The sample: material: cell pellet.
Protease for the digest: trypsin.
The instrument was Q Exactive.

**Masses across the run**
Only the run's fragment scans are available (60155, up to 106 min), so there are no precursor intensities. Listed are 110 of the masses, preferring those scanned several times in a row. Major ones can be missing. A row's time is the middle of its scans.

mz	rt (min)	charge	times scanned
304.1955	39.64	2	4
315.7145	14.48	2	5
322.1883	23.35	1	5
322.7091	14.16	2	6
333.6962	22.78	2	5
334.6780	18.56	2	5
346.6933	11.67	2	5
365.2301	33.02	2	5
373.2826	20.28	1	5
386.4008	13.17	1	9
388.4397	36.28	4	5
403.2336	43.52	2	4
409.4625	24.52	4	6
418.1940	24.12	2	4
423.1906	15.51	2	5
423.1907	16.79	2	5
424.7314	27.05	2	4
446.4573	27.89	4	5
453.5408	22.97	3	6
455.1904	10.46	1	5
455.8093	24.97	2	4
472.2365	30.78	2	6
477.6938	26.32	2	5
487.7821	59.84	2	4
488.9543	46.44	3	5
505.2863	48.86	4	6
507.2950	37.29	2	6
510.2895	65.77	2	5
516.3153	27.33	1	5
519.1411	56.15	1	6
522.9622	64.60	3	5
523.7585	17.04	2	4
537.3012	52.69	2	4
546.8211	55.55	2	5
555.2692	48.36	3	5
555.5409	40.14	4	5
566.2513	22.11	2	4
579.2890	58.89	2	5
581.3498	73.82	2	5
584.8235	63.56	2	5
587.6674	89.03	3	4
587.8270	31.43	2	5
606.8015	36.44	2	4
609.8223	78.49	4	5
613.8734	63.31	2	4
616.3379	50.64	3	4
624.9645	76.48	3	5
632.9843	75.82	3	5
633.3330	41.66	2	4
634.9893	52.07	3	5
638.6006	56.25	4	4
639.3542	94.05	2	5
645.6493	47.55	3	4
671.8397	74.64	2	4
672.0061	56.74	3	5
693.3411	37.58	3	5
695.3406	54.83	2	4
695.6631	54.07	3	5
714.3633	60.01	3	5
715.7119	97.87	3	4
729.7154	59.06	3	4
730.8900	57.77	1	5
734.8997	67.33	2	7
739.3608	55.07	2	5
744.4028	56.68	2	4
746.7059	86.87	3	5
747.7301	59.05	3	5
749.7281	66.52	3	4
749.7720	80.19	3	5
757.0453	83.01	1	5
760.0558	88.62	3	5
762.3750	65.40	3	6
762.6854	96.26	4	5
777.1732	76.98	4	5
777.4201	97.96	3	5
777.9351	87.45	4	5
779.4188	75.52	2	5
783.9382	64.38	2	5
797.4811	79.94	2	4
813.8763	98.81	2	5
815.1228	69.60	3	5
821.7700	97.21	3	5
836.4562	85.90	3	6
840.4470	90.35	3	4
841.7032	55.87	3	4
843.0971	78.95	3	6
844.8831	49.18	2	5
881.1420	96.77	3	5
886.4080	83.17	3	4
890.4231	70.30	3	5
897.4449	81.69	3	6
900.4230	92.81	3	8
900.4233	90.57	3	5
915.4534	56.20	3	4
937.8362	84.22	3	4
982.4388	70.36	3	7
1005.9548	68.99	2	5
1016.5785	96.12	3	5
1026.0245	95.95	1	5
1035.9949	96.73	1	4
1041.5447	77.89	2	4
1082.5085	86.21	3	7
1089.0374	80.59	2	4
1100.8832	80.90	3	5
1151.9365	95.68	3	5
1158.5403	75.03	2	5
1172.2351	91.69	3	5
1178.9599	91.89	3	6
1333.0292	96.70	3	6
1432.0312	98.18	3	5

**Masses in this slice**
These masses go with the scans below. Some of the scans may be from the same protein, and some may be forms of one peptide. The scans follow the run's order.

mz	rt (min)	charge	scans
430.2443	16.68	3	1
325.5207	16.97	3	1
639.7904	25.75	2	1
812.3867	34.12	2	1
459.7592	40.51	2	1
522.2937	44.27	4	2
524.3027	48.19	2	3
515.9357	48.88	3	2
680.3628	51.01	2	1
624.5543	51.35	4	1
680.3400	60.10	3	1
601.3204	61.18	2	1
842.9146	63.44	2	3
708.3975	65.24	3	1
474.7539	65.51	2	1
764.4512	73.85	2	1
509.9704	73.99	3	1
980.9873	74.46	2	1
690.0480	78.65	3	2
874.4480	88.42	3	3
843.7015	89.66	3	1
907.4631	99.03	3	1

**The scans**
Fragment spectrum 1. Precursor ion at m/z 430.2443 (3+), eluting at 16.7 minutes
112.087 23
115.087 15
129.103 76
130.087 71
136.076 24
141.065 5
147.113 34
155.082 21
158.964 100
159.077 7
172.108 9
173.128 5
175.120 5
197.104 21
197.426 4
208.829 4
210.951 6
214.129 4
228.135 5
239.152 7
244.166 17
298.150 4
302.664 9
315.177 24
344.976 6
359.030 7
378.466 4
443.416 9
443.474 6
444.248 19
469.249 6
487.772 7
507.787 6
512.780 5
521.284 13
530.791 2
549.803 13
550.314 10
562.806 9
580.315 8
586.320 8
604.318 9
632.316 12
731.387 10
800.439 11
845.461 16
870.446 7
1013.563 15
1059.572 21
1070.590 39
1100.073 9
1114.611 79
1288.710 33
Proposed peptides:
1. TGRPGYVRPGTK, probability 0.99
Source protein: DUF2259 domain-containing protein (FUT82_07340, A0A0B7GSA4, Treponema phagedenis)
Peak annotations: y1+ at 147.11, y9++ at 487.77, b2+ at 159.08, b3+ at 315.18, b5+ at 469.25, b6+ at 632.32, b7+ at 731.39, b8++ at 444.25, b10++ at 521.28, y1-H2O+ at 129.10, y1-NH3+ at 130.09, b2-H2O+ at 141.07, b3-NH3+ at 298.15, b8-NH3+ at 870.45, b10-NH3++ at 512.78, b11-H2O++ at 562.81, a6+ at 604.32, parent+ at 1288.71, imm R-NH3 at 112.09, imm Y at 136.08

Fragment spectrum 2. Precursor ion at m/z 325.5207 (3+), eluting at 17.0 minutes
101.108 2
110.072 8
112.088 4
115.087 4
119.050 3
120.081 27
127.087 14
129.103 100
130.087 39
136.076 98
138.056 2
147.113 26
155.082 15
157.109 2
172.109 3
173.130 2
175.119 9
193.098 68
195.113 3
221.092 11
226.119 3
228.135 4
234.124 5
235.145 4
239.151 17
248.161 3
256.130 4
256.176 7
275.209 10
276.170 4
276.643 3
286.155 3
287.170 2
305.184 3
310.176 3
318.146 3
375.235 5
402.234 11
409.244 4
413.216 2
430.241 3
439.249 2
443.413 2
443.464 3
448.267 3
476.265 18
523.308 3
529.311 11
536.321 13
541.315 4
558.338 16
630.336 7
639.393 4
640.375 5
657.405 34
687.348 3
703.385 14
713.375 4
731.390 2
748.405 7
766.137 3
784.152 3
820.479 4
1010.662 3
Compared with scan 1, this peptide measures about 314.17 Da lighter. Shared peaks include scan 1's y1+. Moved by the same mass: scan 1's b5+ to 155.08 (b2+ here), b6+ to 318.15 (b3+ here).
Proposed peptides:
1. PGYVRPGTK, probability 0.99
Source protein: DUF2259 domain-containing protein (FUT82_07340, A0A0B7GSA4, Treponema phagedenis)
Peak annotations: y1+ at 147.11, y2+ at 248.16, y3+ at 305.18, y4+ at 402.23, y5+ at 558.34, y6+ at 657.41, y7+ at 820.48, y8++ at 439.25, b2+ at 155.08, b3+ at 318.15, y1-H2O+ at 129.10, y1-NH3+ at 130.09, y3-H2O+ at 287.17, y5-NH3+ at 541.32, y6-H2O+ at 639.39, y6-NH3+ at 640.38, y8-H2O++ at 430.24, a2+ at 127.09, int GY-CO at 193.10, int GY at 221.09, int PGT at 256.13, int VR at 256.18, int GYVR at 476.27, imm K at 101.11, imm R-NH3 at 112.09, imm Y at 136.08

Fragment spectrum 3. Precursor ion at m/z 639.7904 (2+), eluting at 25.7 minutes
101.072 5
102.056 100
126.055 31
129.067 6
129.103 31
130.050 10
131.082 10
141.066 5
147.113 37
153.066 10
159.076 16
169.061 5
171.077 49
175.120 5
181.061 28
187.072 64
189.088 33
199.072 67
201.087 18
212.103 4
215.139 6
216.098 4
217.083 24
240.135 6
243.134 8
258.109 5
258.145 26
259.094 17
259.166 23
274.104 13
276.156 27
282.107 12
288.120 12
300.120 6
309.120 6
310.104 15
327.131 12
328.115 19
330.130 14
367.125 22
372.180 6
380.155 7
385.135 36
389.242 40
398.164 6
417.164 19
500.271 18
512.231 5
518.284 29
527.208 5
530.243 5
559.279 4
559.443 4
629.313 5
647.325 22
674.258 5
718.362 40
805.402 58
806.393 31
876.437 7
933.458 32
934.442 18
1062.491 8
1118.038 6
Proposed peptides:
1. ESEGASAEELEK, probability 0.99
Source protein: Enoyl-[acyl-carrier-protein] reductase FabK (FUT82_07600, A0AAE6IV95, Treponema phagedenis)
Peak annotations: y1+ at 147.11, y2+ at 276.16, y3+ at 389.24, y4+ at 518.28, y5+ at 647.33, y6+ at 718.36, y7+ at 805.40, y8+ at 876.44, y9+ at 933.46, y10+ at 1062.49, b2+ at 217.08, y1-H2O+ at 129.10, y2-H2O+ at 258.15, y4-H2O+ at 500.27, y5-H2O+ at 629.31, b2-H2O+ at 199.07, b3-H2O+ at 328.12, b4-H2O+ at 385.14, a1+ at 102.06, a2+ at 189.09, int GA-CO at 101.07, int GA at 129.07, int AS-CO at 131.08, int AS-H2O at 141.07, int AS at 159.08, int EG-H2O at 169.06, int EG at 187.07, int AE at 201.09, int EL-CO at 215.14, int GAS at 216.10, int EL at 243.13, int EGA at 258.11, int EE at 259.09, int SEG at 274.10, int SAE at 288.12, int AEE at 330.13, int EEL at 372.18, int SAEE at 417.16

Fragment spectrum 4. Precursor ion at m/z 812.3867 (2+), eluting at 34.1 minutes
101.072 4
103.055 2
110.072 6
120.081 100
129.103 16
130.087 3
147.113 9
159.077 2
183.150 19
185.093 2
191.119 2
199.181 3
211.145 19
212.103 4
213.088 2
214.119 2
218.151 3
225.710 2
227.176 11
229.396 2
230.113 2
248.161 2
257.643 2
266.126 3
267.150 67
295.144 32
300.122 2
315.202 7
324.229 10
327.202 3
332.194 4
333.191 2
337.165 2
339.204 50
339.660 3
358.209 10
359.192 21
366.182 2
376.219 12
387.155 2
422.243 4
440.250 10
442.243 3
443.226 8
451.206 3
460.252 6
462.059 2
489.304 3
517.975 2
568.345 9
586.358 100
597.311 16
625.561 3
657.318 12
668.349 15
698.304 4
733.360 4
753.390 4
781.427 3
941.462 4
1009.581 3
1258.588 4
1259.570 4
Proposed peptides:
1. FFASTEC(+57.02)IAHQNAK, probability 0.99
Source protein: Enoyl-[acyl-carrier-protein] reductase FabK (FUT82_07600, A0AAE6IV95, Treponema phagedenis)
Peak annotations: y1+ at 147.11, y2+ at 218.15, y3+ at 332.19, y4+ at 460.25, y5+ at 597.31, y6+ at 668.35, y7+ at 781.43, y8+ at 941.46, y11+ at 1258.59, b2+ at 295.14, b3+ at 366.18, y1-H2O+ at 129.10, y1-NH3+ at 130.09, y4-H2O+ at 442.24, y4-NH3+ at 443.23, a2+ at 267.15, int AS at 159.08, int HQ at 266.13, int AHQ at 337.17, int AHQN at 451.21, imm Q at 101.07, imm H at 110.07, imm F at 120.08

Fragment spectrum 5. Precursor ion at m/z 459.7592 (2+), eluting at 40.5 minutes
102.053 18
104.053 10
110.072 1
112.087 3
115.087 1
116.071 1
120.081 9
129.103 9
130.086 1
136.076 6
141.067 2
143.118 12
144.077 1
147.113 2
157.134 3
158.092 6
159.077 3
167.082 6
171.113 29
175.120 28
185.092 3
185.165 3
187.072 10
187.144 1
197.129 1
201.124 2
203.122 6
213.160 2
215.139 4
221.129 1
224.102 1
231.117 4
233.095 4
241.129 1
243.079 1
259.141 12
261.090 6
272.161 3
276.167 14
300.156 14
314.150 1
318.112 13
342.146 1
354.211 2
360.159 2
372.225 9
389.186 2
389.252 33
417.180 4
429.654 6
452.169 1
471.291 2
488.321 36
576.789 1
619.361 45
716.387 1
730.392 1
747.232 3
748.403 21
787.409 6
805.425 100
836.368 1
Proposed peptides:
1. LGEMVLTR, probability 0.99
Source protein: Transcriptional repressor NrdR (nrdR, A0A0B7H174, Treponema phagedenis)
Peak annotations: y1+ at 175.12, y2+ at 276.17, y3+ at 389.25, y4+ at 488.32, y5+ at 619.36, y6+ at 748.40, y7+ at 805.43, b2+ at 171.11, b3+ at 300.16, y1-NH3+ at 158.09, y2-NH3+ at 259.14, y3-NH3+ at 372.23, y4-NH3+ at 471.29, y6-H2O+ at 730.39, y7-H2O+ at 787.41, a2+ at 143.12, a3+ at 272.16, int GE-CO at 159.08, int VL-CO at 185.17, int GE at 187.07, int LT-CO at 187.14, int LT-H2O at 197.13, int MV-CO at 203.12, int VL at 213.16, int LT at 215.14, int MV at 231.12, int EM-CO at 233.10, int EM-H2O at 243.08, int EM at 261.09, int GEM at 318.11, int EMV-H2O at 342.15, int EMV at 360.16, int GEMV at 417.18, imm M at 104.05, imm R-NH3 at 112.09

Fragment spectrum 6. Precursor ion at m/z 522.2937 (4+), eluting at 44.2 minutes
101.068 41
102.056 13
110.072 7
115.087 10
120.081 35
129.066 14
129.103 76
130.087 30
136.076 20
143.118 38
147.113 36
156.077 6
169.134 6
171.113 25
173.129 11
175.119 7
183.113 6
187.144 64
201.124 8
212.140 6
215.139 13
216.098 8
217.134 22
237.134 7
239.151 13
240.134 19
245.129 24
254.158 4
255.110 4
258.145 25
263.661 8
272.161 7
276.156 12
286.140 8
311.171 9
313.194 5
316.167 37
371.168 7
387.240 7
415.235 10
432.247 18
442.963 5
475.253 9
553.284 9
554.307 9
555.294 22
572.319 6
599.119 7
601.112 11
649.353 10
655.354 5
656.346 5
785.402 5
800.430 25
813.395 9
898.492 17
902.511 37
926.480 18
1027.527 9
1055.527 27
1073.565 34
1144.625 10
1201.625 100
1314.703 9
Proposed peptides:
1. QKPFAVTLGAGNPRPYIEK, probability 0.98
Source protein: Enoyl-[acyl-carrier-protein] reductase FabK (FUT82_07600, A0AAE6IV95, Treponema phagedenis)
Peak annotations: y1+ at 147.11, y2+ at 276.16, y5+ at 649.35, y7+ at 902.51, y9+ at 1073.57, y10+ at 1144.63, y11+ at 1201.63, y12+ at 1314.70, b5+ at 572.32, y1-H2O+ at 129.10, y1-NH3+ at 130.09, y2-H2O+ at 258.15, b2-H2O+ at 239.15, b2-NH3+ at 240.13, b2-H2O++ at 120.08, b5-H2O+ at 554.31, b5-NH3+ at 555.29, int AVT at 272.16, int PFA at 316.17, int PFAV at 415.24, imm E at 102.06, imm Y at 136.08

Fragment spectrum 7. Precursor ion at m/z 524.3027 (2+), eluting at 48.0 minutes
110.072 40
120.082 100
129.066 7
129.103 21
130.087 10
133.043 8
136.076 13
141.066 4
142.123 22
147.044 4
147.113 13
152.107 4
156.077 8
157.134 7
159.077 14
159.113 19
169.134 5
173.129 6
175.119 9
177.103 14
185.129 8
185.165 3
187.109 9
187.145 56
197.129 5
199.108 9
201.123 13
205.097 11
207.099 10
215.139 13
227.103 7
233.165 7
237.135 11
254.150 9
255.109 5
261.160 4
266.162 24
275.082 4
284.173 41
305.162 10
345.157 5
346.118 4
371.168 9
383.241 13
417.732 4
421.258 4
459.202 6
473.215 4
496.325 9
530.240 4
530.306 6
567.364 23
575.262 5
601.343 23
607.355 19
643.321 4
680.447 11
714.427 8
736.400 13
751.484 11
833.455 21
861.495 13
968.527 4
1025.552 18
Proposed peptides:
1. SVFLALQNR, probability 0.99
Source protein: DUF2259 domain-containing protein (FUT82_07340, A0A0B7GSA4, Treponema phagedenis)
Peak annotations: y1+ at 175.12, y4+ at 530.31, y5+ at 601.34, y6+ at 714.43, y7+ at 861.50, b2+ at 187.11, a2+ at 159.11, imm F at 120.08
Looks chimeric with: ITGAGFGGC(+57.02)AIALVHK (3+, m/z 524.62): y1+ at 147.11, b2+ at 215.14, y2+ at 284.17, y3+ at 383.24, y4+ at 496.33, y5+ at 567.36, y6+ at 680.45, y7+ at 751.48, y10+ at 1025.55

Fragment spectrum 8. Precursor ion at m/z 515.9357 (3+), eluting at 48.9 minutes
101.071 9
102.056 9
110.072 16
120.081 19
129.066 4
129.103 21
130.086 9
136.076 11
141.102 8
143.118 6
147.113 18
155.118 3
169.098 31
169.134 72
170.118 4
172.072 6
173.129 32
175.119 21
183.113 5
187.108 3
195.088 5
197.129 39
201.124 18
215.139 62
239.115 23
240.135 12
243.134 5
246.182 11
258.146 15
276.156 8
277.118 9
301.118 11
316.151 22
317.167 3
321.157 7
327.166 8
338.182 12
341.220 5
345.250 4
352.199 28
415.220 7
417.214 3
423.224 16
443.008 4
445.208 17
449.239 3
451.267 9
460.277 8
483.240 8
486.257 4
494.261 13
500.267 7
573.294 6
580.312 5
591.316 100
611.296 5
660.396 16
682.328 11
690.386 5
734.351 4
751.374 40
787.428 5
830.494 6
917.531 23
Proposed peptides:
1. THLMQAIGNEIYR, probability 0.99
Source protein: Chromosomal replication initiator protein DnaA (dnaA, A0A0B7GSL8, Treponema phagedenis)
Peak annotations: y1+ at 175.12, y2+ at 338.18, y3+ at 451.27, y4+ at 580.31, y6+ at 751.37, b2+ at 239.12, b3+ at 352.20, b4+ at 483.24, b5+ at 611.30, b6+ at 682.33, y2-NH3+ at 321.16, y6-NH3+ at 734.35, imm Q at 101.07, imm E at 102.06, imm H at 110.07, imm Y at 136.08
Looks chimeric with: ISGLSIDVVK (2+, m/z 515.81): y1+ at 147.11, b2+ at 201.12, y2+ at 246.18, b3+ at 258.15, y3+ at 345.25, y4+ at 460.28, y6+ at 660.40, y8+ at 830.49, y9+ at 917.53

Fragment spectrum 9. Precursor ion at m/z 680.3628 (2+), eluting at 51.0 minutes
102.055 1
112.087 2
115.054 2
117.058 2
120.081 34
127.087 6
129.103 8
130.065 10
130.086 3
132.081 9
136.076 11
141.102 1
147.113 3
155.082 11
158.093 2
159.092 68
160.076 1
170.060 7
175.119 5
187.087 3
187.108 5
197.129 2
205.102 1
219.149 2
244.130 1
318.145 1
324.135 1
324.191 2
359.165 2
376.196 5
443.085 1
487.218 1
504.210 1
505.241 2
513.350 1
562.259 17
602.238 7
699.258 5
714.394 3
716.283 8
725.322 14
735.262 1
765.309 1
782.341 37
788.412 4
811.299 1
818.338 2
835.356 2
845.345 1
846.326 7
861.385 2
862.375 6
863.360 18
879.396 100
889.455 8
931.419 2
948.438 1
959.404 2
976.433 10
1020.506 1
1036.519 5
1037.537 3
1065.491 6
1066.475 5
Proposed peptides:
1. (-17.03)-QIVFTC(+57.02)DRPIK, probability 0.90
Source protein: Chromosomal replication initiator protein DnaA (dnaA, A0A0B7GSL8, Treponema phagedenis)
Peak annotations: y1+ at 147.11, y4+ at 513.35, y6+ at 788.41, y7+ at 889.46, y8+ at 1036.52, b3+ at 324.19, y1-H2O+ at 129.10, y1-NH3+ at 130.09, a2+ at 197.13, imm R-NH3 at 112.09, imm F at 120.08
Looks chimeric with: KDENDNFIWPGYGENSR (3+, m/z 680.98): y1+ at 175.12, b2+ at 244.13, y3+ at 376.20, b4+ at 487.22, y5+ at 562.26, b5+ at 602.24, b6+ at 716.28, y6+ at 725.32, y7+ at 782.34, y8+ at 879.40, b8+ at 976.43

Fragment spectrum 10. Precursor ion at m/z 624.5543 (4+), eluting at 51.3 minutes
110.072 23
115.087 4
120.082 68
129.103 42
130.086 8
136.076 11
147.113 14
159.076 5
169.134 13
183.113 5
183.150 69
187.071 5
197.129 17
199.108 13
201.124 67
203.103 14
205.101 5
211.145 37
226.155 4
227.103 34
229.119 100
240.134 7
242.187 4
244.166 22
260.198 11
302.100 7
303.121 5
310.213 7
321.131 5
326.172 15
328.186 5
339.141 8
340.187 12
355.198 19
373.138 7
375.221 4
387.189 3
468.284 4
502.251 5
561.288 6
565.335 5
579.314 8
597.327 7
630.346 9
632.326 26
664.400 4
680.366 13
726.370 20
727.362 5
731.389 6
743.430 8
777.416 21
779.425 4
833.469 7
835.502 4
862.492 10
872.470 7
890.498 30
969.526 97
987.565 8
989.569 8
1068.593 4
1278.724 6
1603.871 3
Proposed peptides:
1. NSHPALKDNYTFDNFVAGEDLK, probability 0.90
Source protein: Chromosomal replication initiator protein DnaA (dnaA, A0A0B7GSL8, Treponema phagedenis)
Peak annotations: y1+ at 147.11, y2+ at 260.20, y3+ at 375.22, y5+ at 561.29, y6+ at 632.33, y7+ at 731.39, b3+ at 339.14, y1-H2O+ at 129.10, y1-NH3+ at 130.09, y2-H2O+ at 242.19, b3-H2O+ at 321.13, imm H at 110.07, imm F at 120.08, imm Y at 136.08
Looks chimeric with: VEVPLPEKPVEPIVPEIKEEPK (4+, m/z 624.61): b2+ at 229.12, y2+ at 244.17, b3+ at 328.19, y4+ at 502.25, y5+ at 630.35, y6+ at 743.43, y7+ at 872.47, y8+ at 969.53, b9+ at 989.57, y9+ at 1068.59, y11+ at 1278.72

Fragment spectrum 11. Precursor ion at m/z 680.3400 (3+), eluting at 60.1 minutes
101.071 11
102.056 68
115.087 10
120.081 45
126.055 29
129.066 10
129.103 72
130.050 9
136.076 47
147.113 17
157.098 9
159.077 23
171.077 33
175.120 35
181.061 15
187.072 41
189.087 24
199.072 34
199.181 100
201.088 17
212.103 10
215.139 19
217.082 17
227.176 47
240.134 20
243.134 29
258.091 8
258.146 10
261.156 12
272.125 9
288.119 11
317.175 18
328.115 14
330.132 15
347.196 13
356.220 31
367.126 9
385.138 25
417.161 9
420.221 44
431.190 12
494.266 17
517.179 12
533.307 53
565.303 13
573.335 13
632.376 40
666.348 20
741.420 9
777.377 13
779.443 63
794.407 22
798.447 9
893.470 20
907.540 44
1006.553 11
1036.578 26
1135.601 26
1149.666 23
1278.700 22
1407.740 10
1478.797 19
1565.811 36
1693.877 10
Relative to scan 3, the neutral mass is about 760.43 Da heavier. The peaks in common include scan 3's b2+. Shifted by that mass: that scan's y1+ to 907.54 (y8+ here), y2+ to 1036.58 (y9+ here), y3+ to 1149.67 (y10+ here), y4+ to 1278.70 (y11+ here), y5+ to 1407.74 (y12+ here).
Proposed peptides:
1. ESEGASAEELEKFVIGTSR, probability 0.99
Source protein: Enoyl-[acyl-carrier-protein] reductase FabK (FUT82_07600, A0AAE6IV95, Treponema phagedenis)
Peak annotations: y1+ at 175.12, y4+ at 420.22, y5+ at 533.31, y6+ at 632.38, y7+ at 779.44, y8+ at 907.54, y9+ at 1036.58, y10+ at 1149.67, y11+ at 1278.70, y12+ at 1407.74, y13+ at 1478.80, y14+ at 1565.81, y16+ at 1693.88, b2+ at 217.08, b2-H2O+ at 199.07, b3-H2O+ at 328.12, b4-H2O+ at 385.14, a1+ at 102.06, a2+ at 189.09, int GA-CO at 101.07, int GA at 129.07, int AS at 159.08, int EG at 187.07, int AE at 201.09, int EL-CO at 215.14, int EK-H2O at 240.13, int EL at 243.13, int EK at 258.15, int SAE at 288.12, int AEE at 330.13, int SAEE at 417.16, imm F at 120.08

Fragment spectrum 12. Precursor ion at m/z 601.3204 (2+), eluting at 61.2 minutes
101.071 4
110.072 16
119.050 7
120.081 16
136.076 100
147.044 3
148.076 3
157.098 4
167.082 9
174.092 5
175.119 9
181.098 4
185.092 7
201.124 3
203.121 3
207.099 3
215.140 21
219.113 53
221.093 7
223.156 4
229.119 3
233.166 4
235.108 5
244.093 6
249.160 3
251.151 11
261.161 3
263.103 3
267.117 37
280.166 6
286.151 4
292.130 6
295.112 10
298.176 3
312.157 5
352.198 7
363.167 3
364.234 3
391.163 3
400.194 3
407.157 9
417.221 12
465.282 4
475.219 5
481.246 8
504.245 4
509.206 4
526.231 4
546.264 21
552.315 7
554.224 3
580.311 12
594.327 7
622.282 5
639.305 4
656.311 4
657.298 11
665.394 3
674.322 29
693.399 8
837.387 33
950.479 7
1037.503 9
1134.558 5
Proposed peptides:
1. YMVETIHLPV, probability 0.90
Source protein: DUF2259 domain-containing protein (FUT82_07340, A0A0B7GSA4, Treponema phagedenis)
Peak annotations: y2+ at 215.14, y4+ at 465.28, b2+ at 295.11, a2+ at 267.12, int TIH at 352.20, int IHL at 364.23, imm H at 110.07, imm Y at 136.08
Looks chimeric with: YGADFLPSLYQENQR (3+, m/z 600.96): y1+ at 175.12, b2+ at 221.09, b3+ at 292.13, b4+ at 407.16, y3+ at 417.22, y4+ at 546.26, b5+ at 554.22, y5+ at 674.32, y6+ at 837.39, y8+ at 1037.50, y9+ at 1134.56

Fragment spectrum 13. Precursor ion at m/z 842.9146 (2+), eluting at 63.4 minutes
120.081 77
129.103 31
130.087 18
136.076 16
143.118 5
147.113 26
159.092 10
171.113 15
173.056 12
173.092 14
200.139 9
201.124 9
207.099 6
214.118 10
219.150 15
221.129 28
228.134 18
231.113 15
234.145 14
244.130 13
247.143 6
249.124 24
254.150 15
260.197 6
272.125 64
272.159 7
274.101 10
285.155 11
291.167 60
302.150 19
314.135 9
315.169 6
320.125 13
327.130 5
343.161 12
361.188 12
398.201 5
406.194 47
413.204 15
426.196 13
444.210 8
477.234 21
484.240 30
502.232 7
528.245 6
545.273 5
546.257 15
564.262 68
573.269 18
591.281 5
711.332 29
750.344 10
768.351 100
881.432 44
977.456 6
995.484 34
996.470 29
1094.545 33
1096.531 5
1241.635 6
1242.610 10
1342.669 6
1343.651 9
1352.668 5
Proposed peptides:
1. GDVATFVNLGFSADGSK, probability 0.99
Source protein: DUF2259 domain-containing protein (FUT82_07340, A0A0B7GSA4, Treponema phagedenis)
Peak annotations: y1+ at 147.11, y2+ at 234.15, y3+ at 291.17, y4+ at 406.19, y5+ at 477.23, y6+ at 564.26, y7+ at 711.33, y8+ at 768.35, y9+ at 881.43, y10+ at 995.48, y11+ at 1094.55, y12+ at 1241.64, y13+ at 1342.67, b2+ at 173.06, b3+ at 272.13, b4+ at 343.16, b5+ at 444.21, b6+ at 591.28, y1-H2O+ at 129.10, y1-NH3+ at 130.09, y6-H2O+ at 546.26, y8-H2O+ at 750.34, b5-H2O+ at 426.20, b6-H2O+ at 573.27, a3+ at 244.13, a4+ at 315.17, int VA-CO at 143.12, int VA at 171.11, int AT at 173.09, int NL-CO at 200.14, int VN at 214.12, int FV-CO at 219.15, int TF-CO at 221.13, int NL at 228.13, int TF-H2O at 231.11, int FV at 247.14, int TF at 249.12, int VAT-H2O at 254.15, int VAT at 272.16, int NLG at 285.16, int FVN at 361.19, imm F at 120.08

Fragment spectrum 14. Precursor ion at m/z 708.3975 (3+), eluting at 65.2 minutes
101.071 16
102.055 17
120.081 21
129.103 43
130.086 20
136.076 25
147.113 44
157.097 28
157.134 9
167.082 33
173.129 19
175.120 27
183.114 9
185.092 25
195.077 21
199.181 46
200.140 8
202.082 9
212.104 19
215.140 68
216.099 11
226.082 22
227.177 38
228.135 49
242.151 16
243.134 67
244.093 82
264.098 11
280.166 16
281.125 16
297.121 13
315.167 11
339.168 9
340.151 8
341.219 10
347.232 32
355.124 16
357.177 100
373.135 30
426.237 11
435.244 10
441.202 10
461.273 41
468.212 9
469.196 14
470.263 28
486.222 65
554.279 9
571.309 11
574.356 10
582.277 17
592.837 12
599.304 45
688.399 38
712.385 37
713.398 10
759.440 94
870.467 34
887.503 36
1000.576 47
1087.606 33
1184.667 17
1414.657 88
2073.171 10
Proposed peptides:
1. IENEILINPSLQANLNSLK, probability 0.99
Source protein: Chromosomal replication initiator protein DnaA (dnaA, A0A0B7GSL8, Treponema phagedenis)
Peak annotations: y1+ at 147.11, y3+ at 347.23, y4+ at 461.27, y5+ at 574.36, y6+ at 688.40, y7+ at 759.44, y8+ at 887.50, y9+ at 1000.58, y10+ at 1087.61, y11+ at 1184.67, y11++ at 592.84, b2+ at 243.13, b3+ at 357.18, b4+ at 486.22, b5+ at 599.30, b6+ at 712.39, y1-H2O+ at 129.10, y1-NH3+ at 130.09, y8-NH3+ at 870.47, y8-H2O++ at 435.24, b3-H2O+ at 339.17, b3-NH3+ at 340.15, b4-H2O+ at 468.21, b4-NH3+ at 469.20, b5-NH3+ at 582.28, a2+ at 215.14, a5+ at 571.31, int PS-CO at 157.10, int PS-H2O at 167.08, int PS at 185.09, int IL-CO at 199.18, int IN-CO at 200.14, int NS at 202.08, int NP at 212.10, int EN-CO at 216.10, int EN-H2O at 226.08, int IL at 227.18, int IN at 228.14, int LQ at 242.15, int EN at 244.09, int LNS at 315.17, int LIN at 341.22, int ENE-H2O at 355.12, int ENE at 373.14, int PSLQ at 426.24, int NEIL at 470.26, imm Q at 101.07, imm E at 102.06

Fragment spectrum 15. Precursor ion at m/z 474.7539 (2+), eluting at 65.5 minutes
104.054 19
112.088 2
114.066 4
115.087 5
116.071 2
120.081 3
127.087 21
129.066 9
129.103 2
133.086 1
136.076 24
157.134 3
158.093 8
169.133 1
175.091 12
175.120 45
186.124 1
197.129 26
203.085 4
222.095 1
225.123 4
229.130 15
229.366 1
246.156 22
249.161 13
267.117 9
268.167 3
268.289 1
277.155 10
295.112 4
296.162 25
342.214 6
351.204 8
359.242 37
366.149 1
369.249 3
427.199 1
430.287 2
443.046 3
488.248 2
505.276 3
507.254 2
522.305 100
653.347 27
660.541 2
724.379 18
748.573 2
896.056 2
Proposed peptides:
1. (-17.03)-QIAMYLAR, probability 0.99
Source protein: Chromosomal replication initiator protein DnaA (dnaA, A0A0B7GSL8, Treponema phagedenis)
Peak annotations: y1+ at 175.12, y2+ at 246.16, y3+ at 359.24, y4+ at 522.31, y5+ at 653.35, y6+ at 724.38, b2+ at 225.12, b3+ at 296.16, b4+ at 427.20, y1-NH3+ at 158.09, y2-NH3+ at 229.13, y3-NH3+ at 342.21, y4-NH3+ at 505.28, a2+ at 197.13, a3+ at 268.17, int AM-CO at 175.09, int AM at 203.09, int YL-CO at 249.16, int MY-CO at 267.12, int YL at 277.16, int MY at 295.11, int AMY at 366.15, imm M at 104.05, imm R-NH3 at 112.09, imm Y at 136.08

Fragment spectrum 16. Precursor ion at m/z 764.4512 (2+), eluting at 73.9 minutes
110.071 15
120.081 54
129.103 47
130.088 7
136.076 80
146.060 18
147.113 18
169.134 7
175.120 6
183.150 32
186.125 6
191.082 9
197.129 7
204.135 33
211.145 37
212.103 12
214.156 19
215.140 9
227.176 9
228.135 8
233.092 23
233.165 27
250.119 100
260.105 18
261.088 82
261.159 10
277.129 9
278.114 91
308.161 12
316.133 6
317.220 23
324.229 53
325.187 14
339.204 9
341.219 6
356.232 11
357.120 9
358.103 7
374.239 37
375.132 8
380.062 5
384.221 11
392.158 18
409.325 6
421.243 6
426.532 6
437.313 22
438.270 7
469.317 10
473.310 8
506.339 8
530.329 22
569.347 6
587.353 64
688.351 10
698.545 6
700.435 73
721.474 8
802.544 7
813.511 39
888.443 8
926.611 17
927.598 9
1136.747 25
Proposed peptides:
1. NYNPLLILGGVGLGK, probability 0.99
Source protein: Chromosomal replication initiator protein DnaA (dnaA, A0A0B7GSL8, Treponema phagedenis)
Peak annotations: y1+ at 147.11, y2+ at 204.14, y3+ at 317.22, y4+ at 374.24, y5+ at 473.31, y6+ at 530.33, y7+ at 587.35, y8+ at 700.44, y9+ at 813.51, y10+ at 926.61, y12+ at 1136.75, b2+ at 278.11, b3+ at 392.16, y1-H2O+ at 129.10, y1-NH3+ at 130.09, y2-H2O+ at 186.13, y4-H2O+ at 356.23, b2-H2O+ at 260.11, b2-NH3+ at 261.09, b3-NH3+ at 375.13, a2+ at 250.12, int PL-CO at 183.15, int PL at 211.15, int NP at 212.10, int LL at 227.18, int LGG at 228.14, int PLL at 324.23, int NPL at 325.19, int ILGG at 341.22, int PLLI at 437.31, int NPLL at 438.27, imm Y at 136.08

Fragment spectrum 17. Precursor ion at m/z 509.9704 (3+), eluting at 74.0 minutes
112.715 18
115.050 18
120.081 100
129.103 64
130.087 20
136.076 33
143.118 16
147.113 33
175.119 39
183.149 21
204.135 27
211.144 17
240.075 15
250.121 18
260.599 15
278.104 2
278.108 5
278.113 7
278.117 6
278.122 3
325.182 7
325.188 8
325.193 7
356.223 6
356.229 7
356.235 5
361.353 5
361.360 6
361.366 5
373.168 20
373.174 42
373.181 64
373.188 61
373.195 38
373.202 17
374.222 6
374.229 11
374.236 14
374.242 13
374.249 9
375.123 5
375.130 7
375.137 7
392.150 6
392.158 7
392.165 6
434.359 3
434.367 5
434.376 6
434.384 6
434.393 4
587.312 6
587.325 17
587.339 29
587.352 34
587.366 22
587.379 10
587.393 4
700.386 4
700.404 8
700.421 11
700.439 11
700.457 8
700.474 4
The same neutral mass as scan 16, at another charge and at about the same time. Recurring here: scan 16's b2+, b3+, y1+, y2+, y4+, y7+ and y8+.
Proposed peptides:
1. NYNPLLILGGVGLGK, probability 0.99
Source protein: Chromosomal replication initiator protein DnaA (dnaA, A0A0B7GSL8, Treponema phagedenis)
Peak annotations: y1+ at 147.11, y2+ at 204.14, y4+ at 374.24, y7+ at 587.35, y8+ at 700.44, b2+ at 278.11, b3+ at 392.16, y1-H2O+ at 129.10, y1-NH3+ at 130.09, y4-H2O+ at 356.23, b3-NH3+ at 375.13, a2+ at 250.12, imm Y at 136.08

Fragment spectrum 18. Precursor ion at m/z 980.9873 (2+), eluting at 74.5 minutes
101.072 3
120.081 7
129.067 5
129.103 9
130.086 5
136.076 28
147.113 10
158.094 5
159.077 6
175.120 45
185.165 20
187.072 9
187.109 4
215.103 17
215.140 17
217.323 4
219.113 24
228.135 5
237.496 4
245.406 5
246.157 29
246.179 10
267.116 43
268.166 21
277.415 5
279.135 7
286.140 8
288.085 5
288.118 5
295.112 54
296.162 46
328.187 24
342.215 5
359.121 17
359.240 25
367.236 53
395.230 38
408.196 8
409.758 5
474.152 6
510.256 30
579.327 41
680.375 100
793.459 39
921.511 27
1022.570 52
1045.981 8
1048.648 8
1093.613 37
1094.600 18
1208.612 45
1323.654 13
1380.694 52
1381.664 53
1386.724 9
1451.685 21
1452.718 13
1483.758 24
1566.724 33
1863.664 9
Proposed peptides:
1. (-17.03)-QALVDAGDDATQITGYLAR, probability 0.99
Source protein: Enoyl-[acyl-carrier-protein] reductase FabK (FUT82_07600, A0AAE6IV95, Treponema phagedenis)
Peak annotations: y1+ at 175.12, y2+ at 246.16, y3+ at 359.24, y5+ at 579.33, y6+ at 680.38, y7+ at 793.46, y8+ at 921.51, y9+ at 1022.57, y10+ at 1093.61, y11+ at 1208.61, y12+ at 1323.65, y13+ at 1380.69, y15+ at 1566.72, b3+ at 296.16, b4+ at 395.23, b5+ at 510.26, y1-NH3+ at 158.09, y3-NH3+ at 342.22, b3-NH3+ at 279.14, a3+ at 268.17, a4+ at 367.24, int AG at 129.07, int TG at 159.08, int DA at 187.07, int VD-CO at 187.11, int VD at 215.10, int IT at 215.14, int VDA at 286.14, int GDD at 288.09, int DAT at 288.12, int LVD at 328.19, int DAGD at 359.12, imm Q at 101.07, imm Y at 136.08

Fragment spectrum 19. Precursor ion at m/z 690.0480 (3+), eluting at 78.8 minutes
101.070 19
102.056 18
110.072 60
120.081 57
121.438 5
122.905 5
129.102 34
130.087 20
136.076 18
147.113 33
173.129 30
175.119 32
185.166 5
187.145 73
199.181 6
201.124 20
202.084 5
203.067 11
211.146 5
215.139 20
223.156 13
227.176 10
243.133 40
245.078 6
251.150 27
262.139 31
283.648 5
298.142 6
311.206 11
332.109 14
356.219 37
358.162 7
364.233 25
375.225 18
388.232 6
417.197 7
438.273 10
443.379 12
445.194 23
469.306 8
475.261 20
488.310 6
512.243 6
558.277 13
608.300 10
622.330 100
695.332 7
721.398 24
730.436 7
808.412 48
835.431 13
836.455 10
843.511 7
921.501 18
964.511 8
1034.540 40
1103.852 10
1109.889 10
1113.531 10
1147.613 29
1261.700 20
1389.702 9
Proposed peptides:
1. ISDEIIHLIAQNVFSNVR, probability 0.99
Source protein: Chromosomal replication initiator protein DnaA (dnaA, A0A0B7GSL8, Treponema phagedenis)
Peak annotations: y1+ at 175.12, y3+ at 388.23, y4+ at 475.26, y5+ at 622.33, y6+ at 721.40, y7+ at 835.43, y9+ at 1034.54, y10+ at 1147.61, b2+ at 201.12, b4+ at 445.19, b5+ at 558.28, b7+ at 808.41, b8+ at 921.50, b3-H2O+ at 298.14, a2+ at 173.13, a4+ at 417.20, int II-CO at 199.18, int SD at 203.07, int EI-CO at 215.14, int IH-CO at 223.16, int II at 227.18, int EI at 243.13, int DE at 245.08, int IH at 251.15, int SDE at 332.11, int EII at 356.22, int DEI at 358.16, int IIH at 364.23, imm Q at 101.07, imm E at 102.06, imm H at 110.07, imm F at 120.08

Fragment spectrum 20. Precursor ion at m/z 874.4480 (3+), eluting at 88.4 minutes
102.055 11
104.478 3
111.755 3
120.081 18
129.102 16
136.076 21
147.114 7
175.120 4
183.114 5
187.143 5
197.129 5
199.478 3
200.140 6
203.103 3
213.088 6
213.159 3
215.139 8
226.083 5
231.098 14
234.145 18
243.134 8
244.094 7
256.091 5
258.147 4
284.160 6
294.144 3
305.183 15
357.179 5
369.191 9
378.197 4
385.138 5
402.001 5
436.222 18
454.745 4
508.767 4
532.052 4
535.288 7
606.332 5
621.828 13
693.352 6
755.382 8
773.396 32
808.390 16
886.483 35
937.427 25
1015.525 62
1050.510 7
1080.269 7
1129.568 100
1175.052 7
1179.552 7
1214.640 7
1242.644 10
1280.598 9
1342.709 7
Proposed peptides:
1. RPVSMTTIENIVTEIEDSAVMASK, probability 0.99
Source protein: Transcriptional repressor NrdR (nrdR, A0A0B7H174, Treponema phagedenis)
Peak annotations: y1+ at 147.11, y2+ at 234.15, y3+ at 305.18, y4+ at 436.22, y5+ at 535.29, y6+ at 606.33, y7+ at 693.35, y8+ at 808.39, y9+ at 937.43, y10+ at 1050.51, y11+ at 1179.55, y12+ at 1280.60, b7+ at 773.40, b8+ at 886.48, b9+ at 1015.53, b10+ at 1129.57, b11+ at 1242.64, b11++ at 621.83, y1-H2O+ at 129.10, b7-H2O+ at 755.38, b7-H2O++ at 378.20, int TI-CO at 187.14, int PV at 197.13, int TT at 203.10, int TE-H2O at 213.09, int IV at 213.16, int TI at 215.14, int EN-H2O at 226.08, int TE at 231.10, int IE at 243.13, int EN at 244.09, int SAV at 258.15, int PVS at 284.16, int IEN at 357.18, imm E at 102.06

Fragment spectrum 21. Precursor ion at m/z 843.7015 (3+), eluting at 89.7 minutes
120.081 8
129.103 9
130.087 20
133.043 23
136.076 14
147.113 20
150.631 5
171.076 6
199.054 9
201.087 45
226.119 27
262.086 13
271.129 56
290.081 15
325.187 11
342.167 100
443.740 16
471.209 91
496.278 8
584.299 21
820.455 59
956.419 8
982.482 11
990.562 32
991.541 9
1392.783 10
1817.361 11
Proposed peptides: unidentified

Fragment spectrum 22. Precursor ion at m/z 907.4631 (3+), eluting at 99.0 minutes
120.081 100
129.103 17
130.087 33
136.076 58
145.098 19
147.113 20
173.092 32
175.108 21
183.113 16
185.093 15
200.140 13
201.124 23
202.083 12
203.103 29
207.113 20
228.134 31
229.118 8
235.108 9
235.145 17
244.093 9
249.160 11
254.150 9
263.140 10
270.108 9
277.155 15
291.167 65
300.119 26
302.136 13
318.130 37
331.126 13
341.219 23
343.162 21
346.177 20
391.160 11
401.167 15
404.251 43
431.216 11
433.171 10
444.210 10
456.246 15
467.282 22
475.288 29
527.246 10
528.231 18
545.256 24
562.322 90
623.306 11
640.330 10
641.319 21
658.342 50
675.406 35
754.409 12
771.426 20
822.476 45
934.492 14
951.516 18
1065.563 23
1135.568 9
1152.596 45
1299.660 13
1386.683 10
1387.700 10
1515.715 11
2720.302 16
Proposed peptides:
1. TTDLNIIYVTAESFSNEFISALGSK, probability 0.99
Source protein: Chromosomal replication initiator protein DnaA (dnaA, A0A0B7GSL8, Treponema phagedenis)
Peak annotations: y1+ at 147.11, y3+ at 291.17, y4+ at 404.25, y5+ at 475.29, y6+ at 562.32, y7+ at 675.41, y8+ at 822.48, y9+ at 951.52, y10+ at 1065.56, y11+ at 1152.60, y12+ at 1299.66, y13+ at 1386.68, b2+ at 203.10, b3+ at 318.13, b4+ at 431.22, b5+ at 545.26, b6+ at 658.34, b7+ at 771.43, b8+ at 934.49, y1-H2O+ at 129.10, y1-NH3+ at 130.09, y11-NH3+ at 1135.57, b2-H2O+ at 185.09, b3-H2O+ at 300.12, b5-H2O+ at 527.25, b5-NH3+ at 528.23, b6-H2O+ at 640.33, b6-NH3+ at 641.32, a2+ at 175.11, int TA-CO at 145.10, int TA at 173.09, int VT-H2O at 183.11, int LN-CO at 200.14, int VT at 201.12, int SN at 202.08, int SF-CO at 207.11, int LN at 228.13, int DL at 229.12, int SF at 235.11, int YV-CO at 235.15, int NE at 244.09, int IY-CO at 249.16, int YV at 263.14, int IY at 277.16, int TAE at 302.14, int SNE at 331.13, int LNI at 341.22, int DLN at 343.16, int NEF at 391.16, int TDLN at 444.21, int DLNI at 456.25, imm F at 120.08, imm Y at 136.08

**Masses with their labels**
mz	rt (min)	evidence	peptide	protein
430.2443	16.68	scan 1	TGRPGYVRPGTK	DUF2259 domain-containing protein (A0A0B7GSA4)
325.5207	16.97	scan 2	PGYVRPGTK	DUF2259 domain-containing protein (A0A0B7GSA4)
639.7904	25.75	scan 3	ESEGASAEELEK	Enoyl-[acyl-carrier-protein] reductase FabK (A0AAE6IV95)
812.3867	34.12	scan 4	FFASTEC(+57.02)IAHQNAK	Enoyl-[acyl-carrier-protein] reductase FabK (A0AAE6IV95)
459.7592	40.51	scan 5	LGEMVLTR	nrdR
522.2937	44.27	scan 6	QKPFAVTLGAGNPRPYIEK	Enoyl-[acyl-carrier-protein] reductase FabK (A0AAE6IV95)
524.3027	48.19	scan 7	SVFLALQNR	DUF2259 domain-containing protein (A0A0B7GSA4)
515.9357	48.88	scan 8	THLMQAIGNEIYR	dnaA
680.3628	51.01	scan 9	(-17.03)-QIVFTC(+57.02)DRPIK	dnaA
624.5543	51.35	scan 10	NSHPALKDNYTFDNFVAGEDLK	dnaA
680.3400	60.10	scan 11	ESEGASAEELEKFVIGTSR	Enoyl-[acyl-carrier-protein] reductase FabK (A0AAE6IV95)
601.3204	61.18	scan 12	YMVETIHLPV	DUF2259 domain-containing protein (A0A0B7GSA4)
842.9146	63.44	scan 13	GDVATFVNLGFSADGSK	DUF2259 domain-containing protein (A0A0B7GSA4)
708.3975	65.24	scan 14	IENEILINPSLQANLNSLK	dnaA
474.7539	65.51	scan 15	(-17.03)-QIAMYLAR	dnaA
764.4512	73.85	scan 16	NYNPLLILGGVGLGK	dnaA
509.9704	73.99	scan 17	NYNPLLILGGVGLGK	dnaA
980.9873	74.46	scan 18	(-17.03)-QALVDAGDDATQITGYLAR	Enoyl-[acyl-carrier-protein] reductase FabK (A0AAE6IV95)
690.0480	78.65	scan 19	ISDEIIHLIAQNVFSNVR	dnaA
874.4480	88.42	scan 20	RPVSMTTIENIVTEIEDSAVMASK	nrdR
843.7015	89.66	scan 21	no label	-
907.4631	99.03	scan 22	TTDLNIIYVTAESFSNEFISALGSK	dnaA

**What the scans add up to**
- Scans 1, 2, 7, 12 and 13: 5 peptides of DUF2259 domain-containing protein (FUT82_07340, A0A0B7GSA4, Treponema phagedenis). These scans cover residues 20-36, 86-94, 171-182 and 216-225 of its 225 residues.
- Scans 3, 4, 6, 11 and 18: 5 peptides of Enoyl-[acyl-carrier-protein] reductase FabK (FUT82_07600, A0AAE6IV95, Treponema phagedenis). These scans cover residues 87-105, 194-226 and 244-262 of its 314 residues.
- Scans 5 and 20: 2 peptides of Transcriptional repressor NrdR (nrdR, A0A0B7H174, Treponema phagedenis). These scans cover residues 77-100 and 110-117 of its 155 residues.
- Scans 8, 9, 10, 14, 15, 16, 17, 19 and 22: 8 peptides of Chromosomal replication initiator protein DnaA (dnaA, A0A0B7GSL8, Treponema phagedenis). These scans cover residues 116-137, 153-205, 251-261, 312-329, 403-410 and 439-457 of its 466 residues.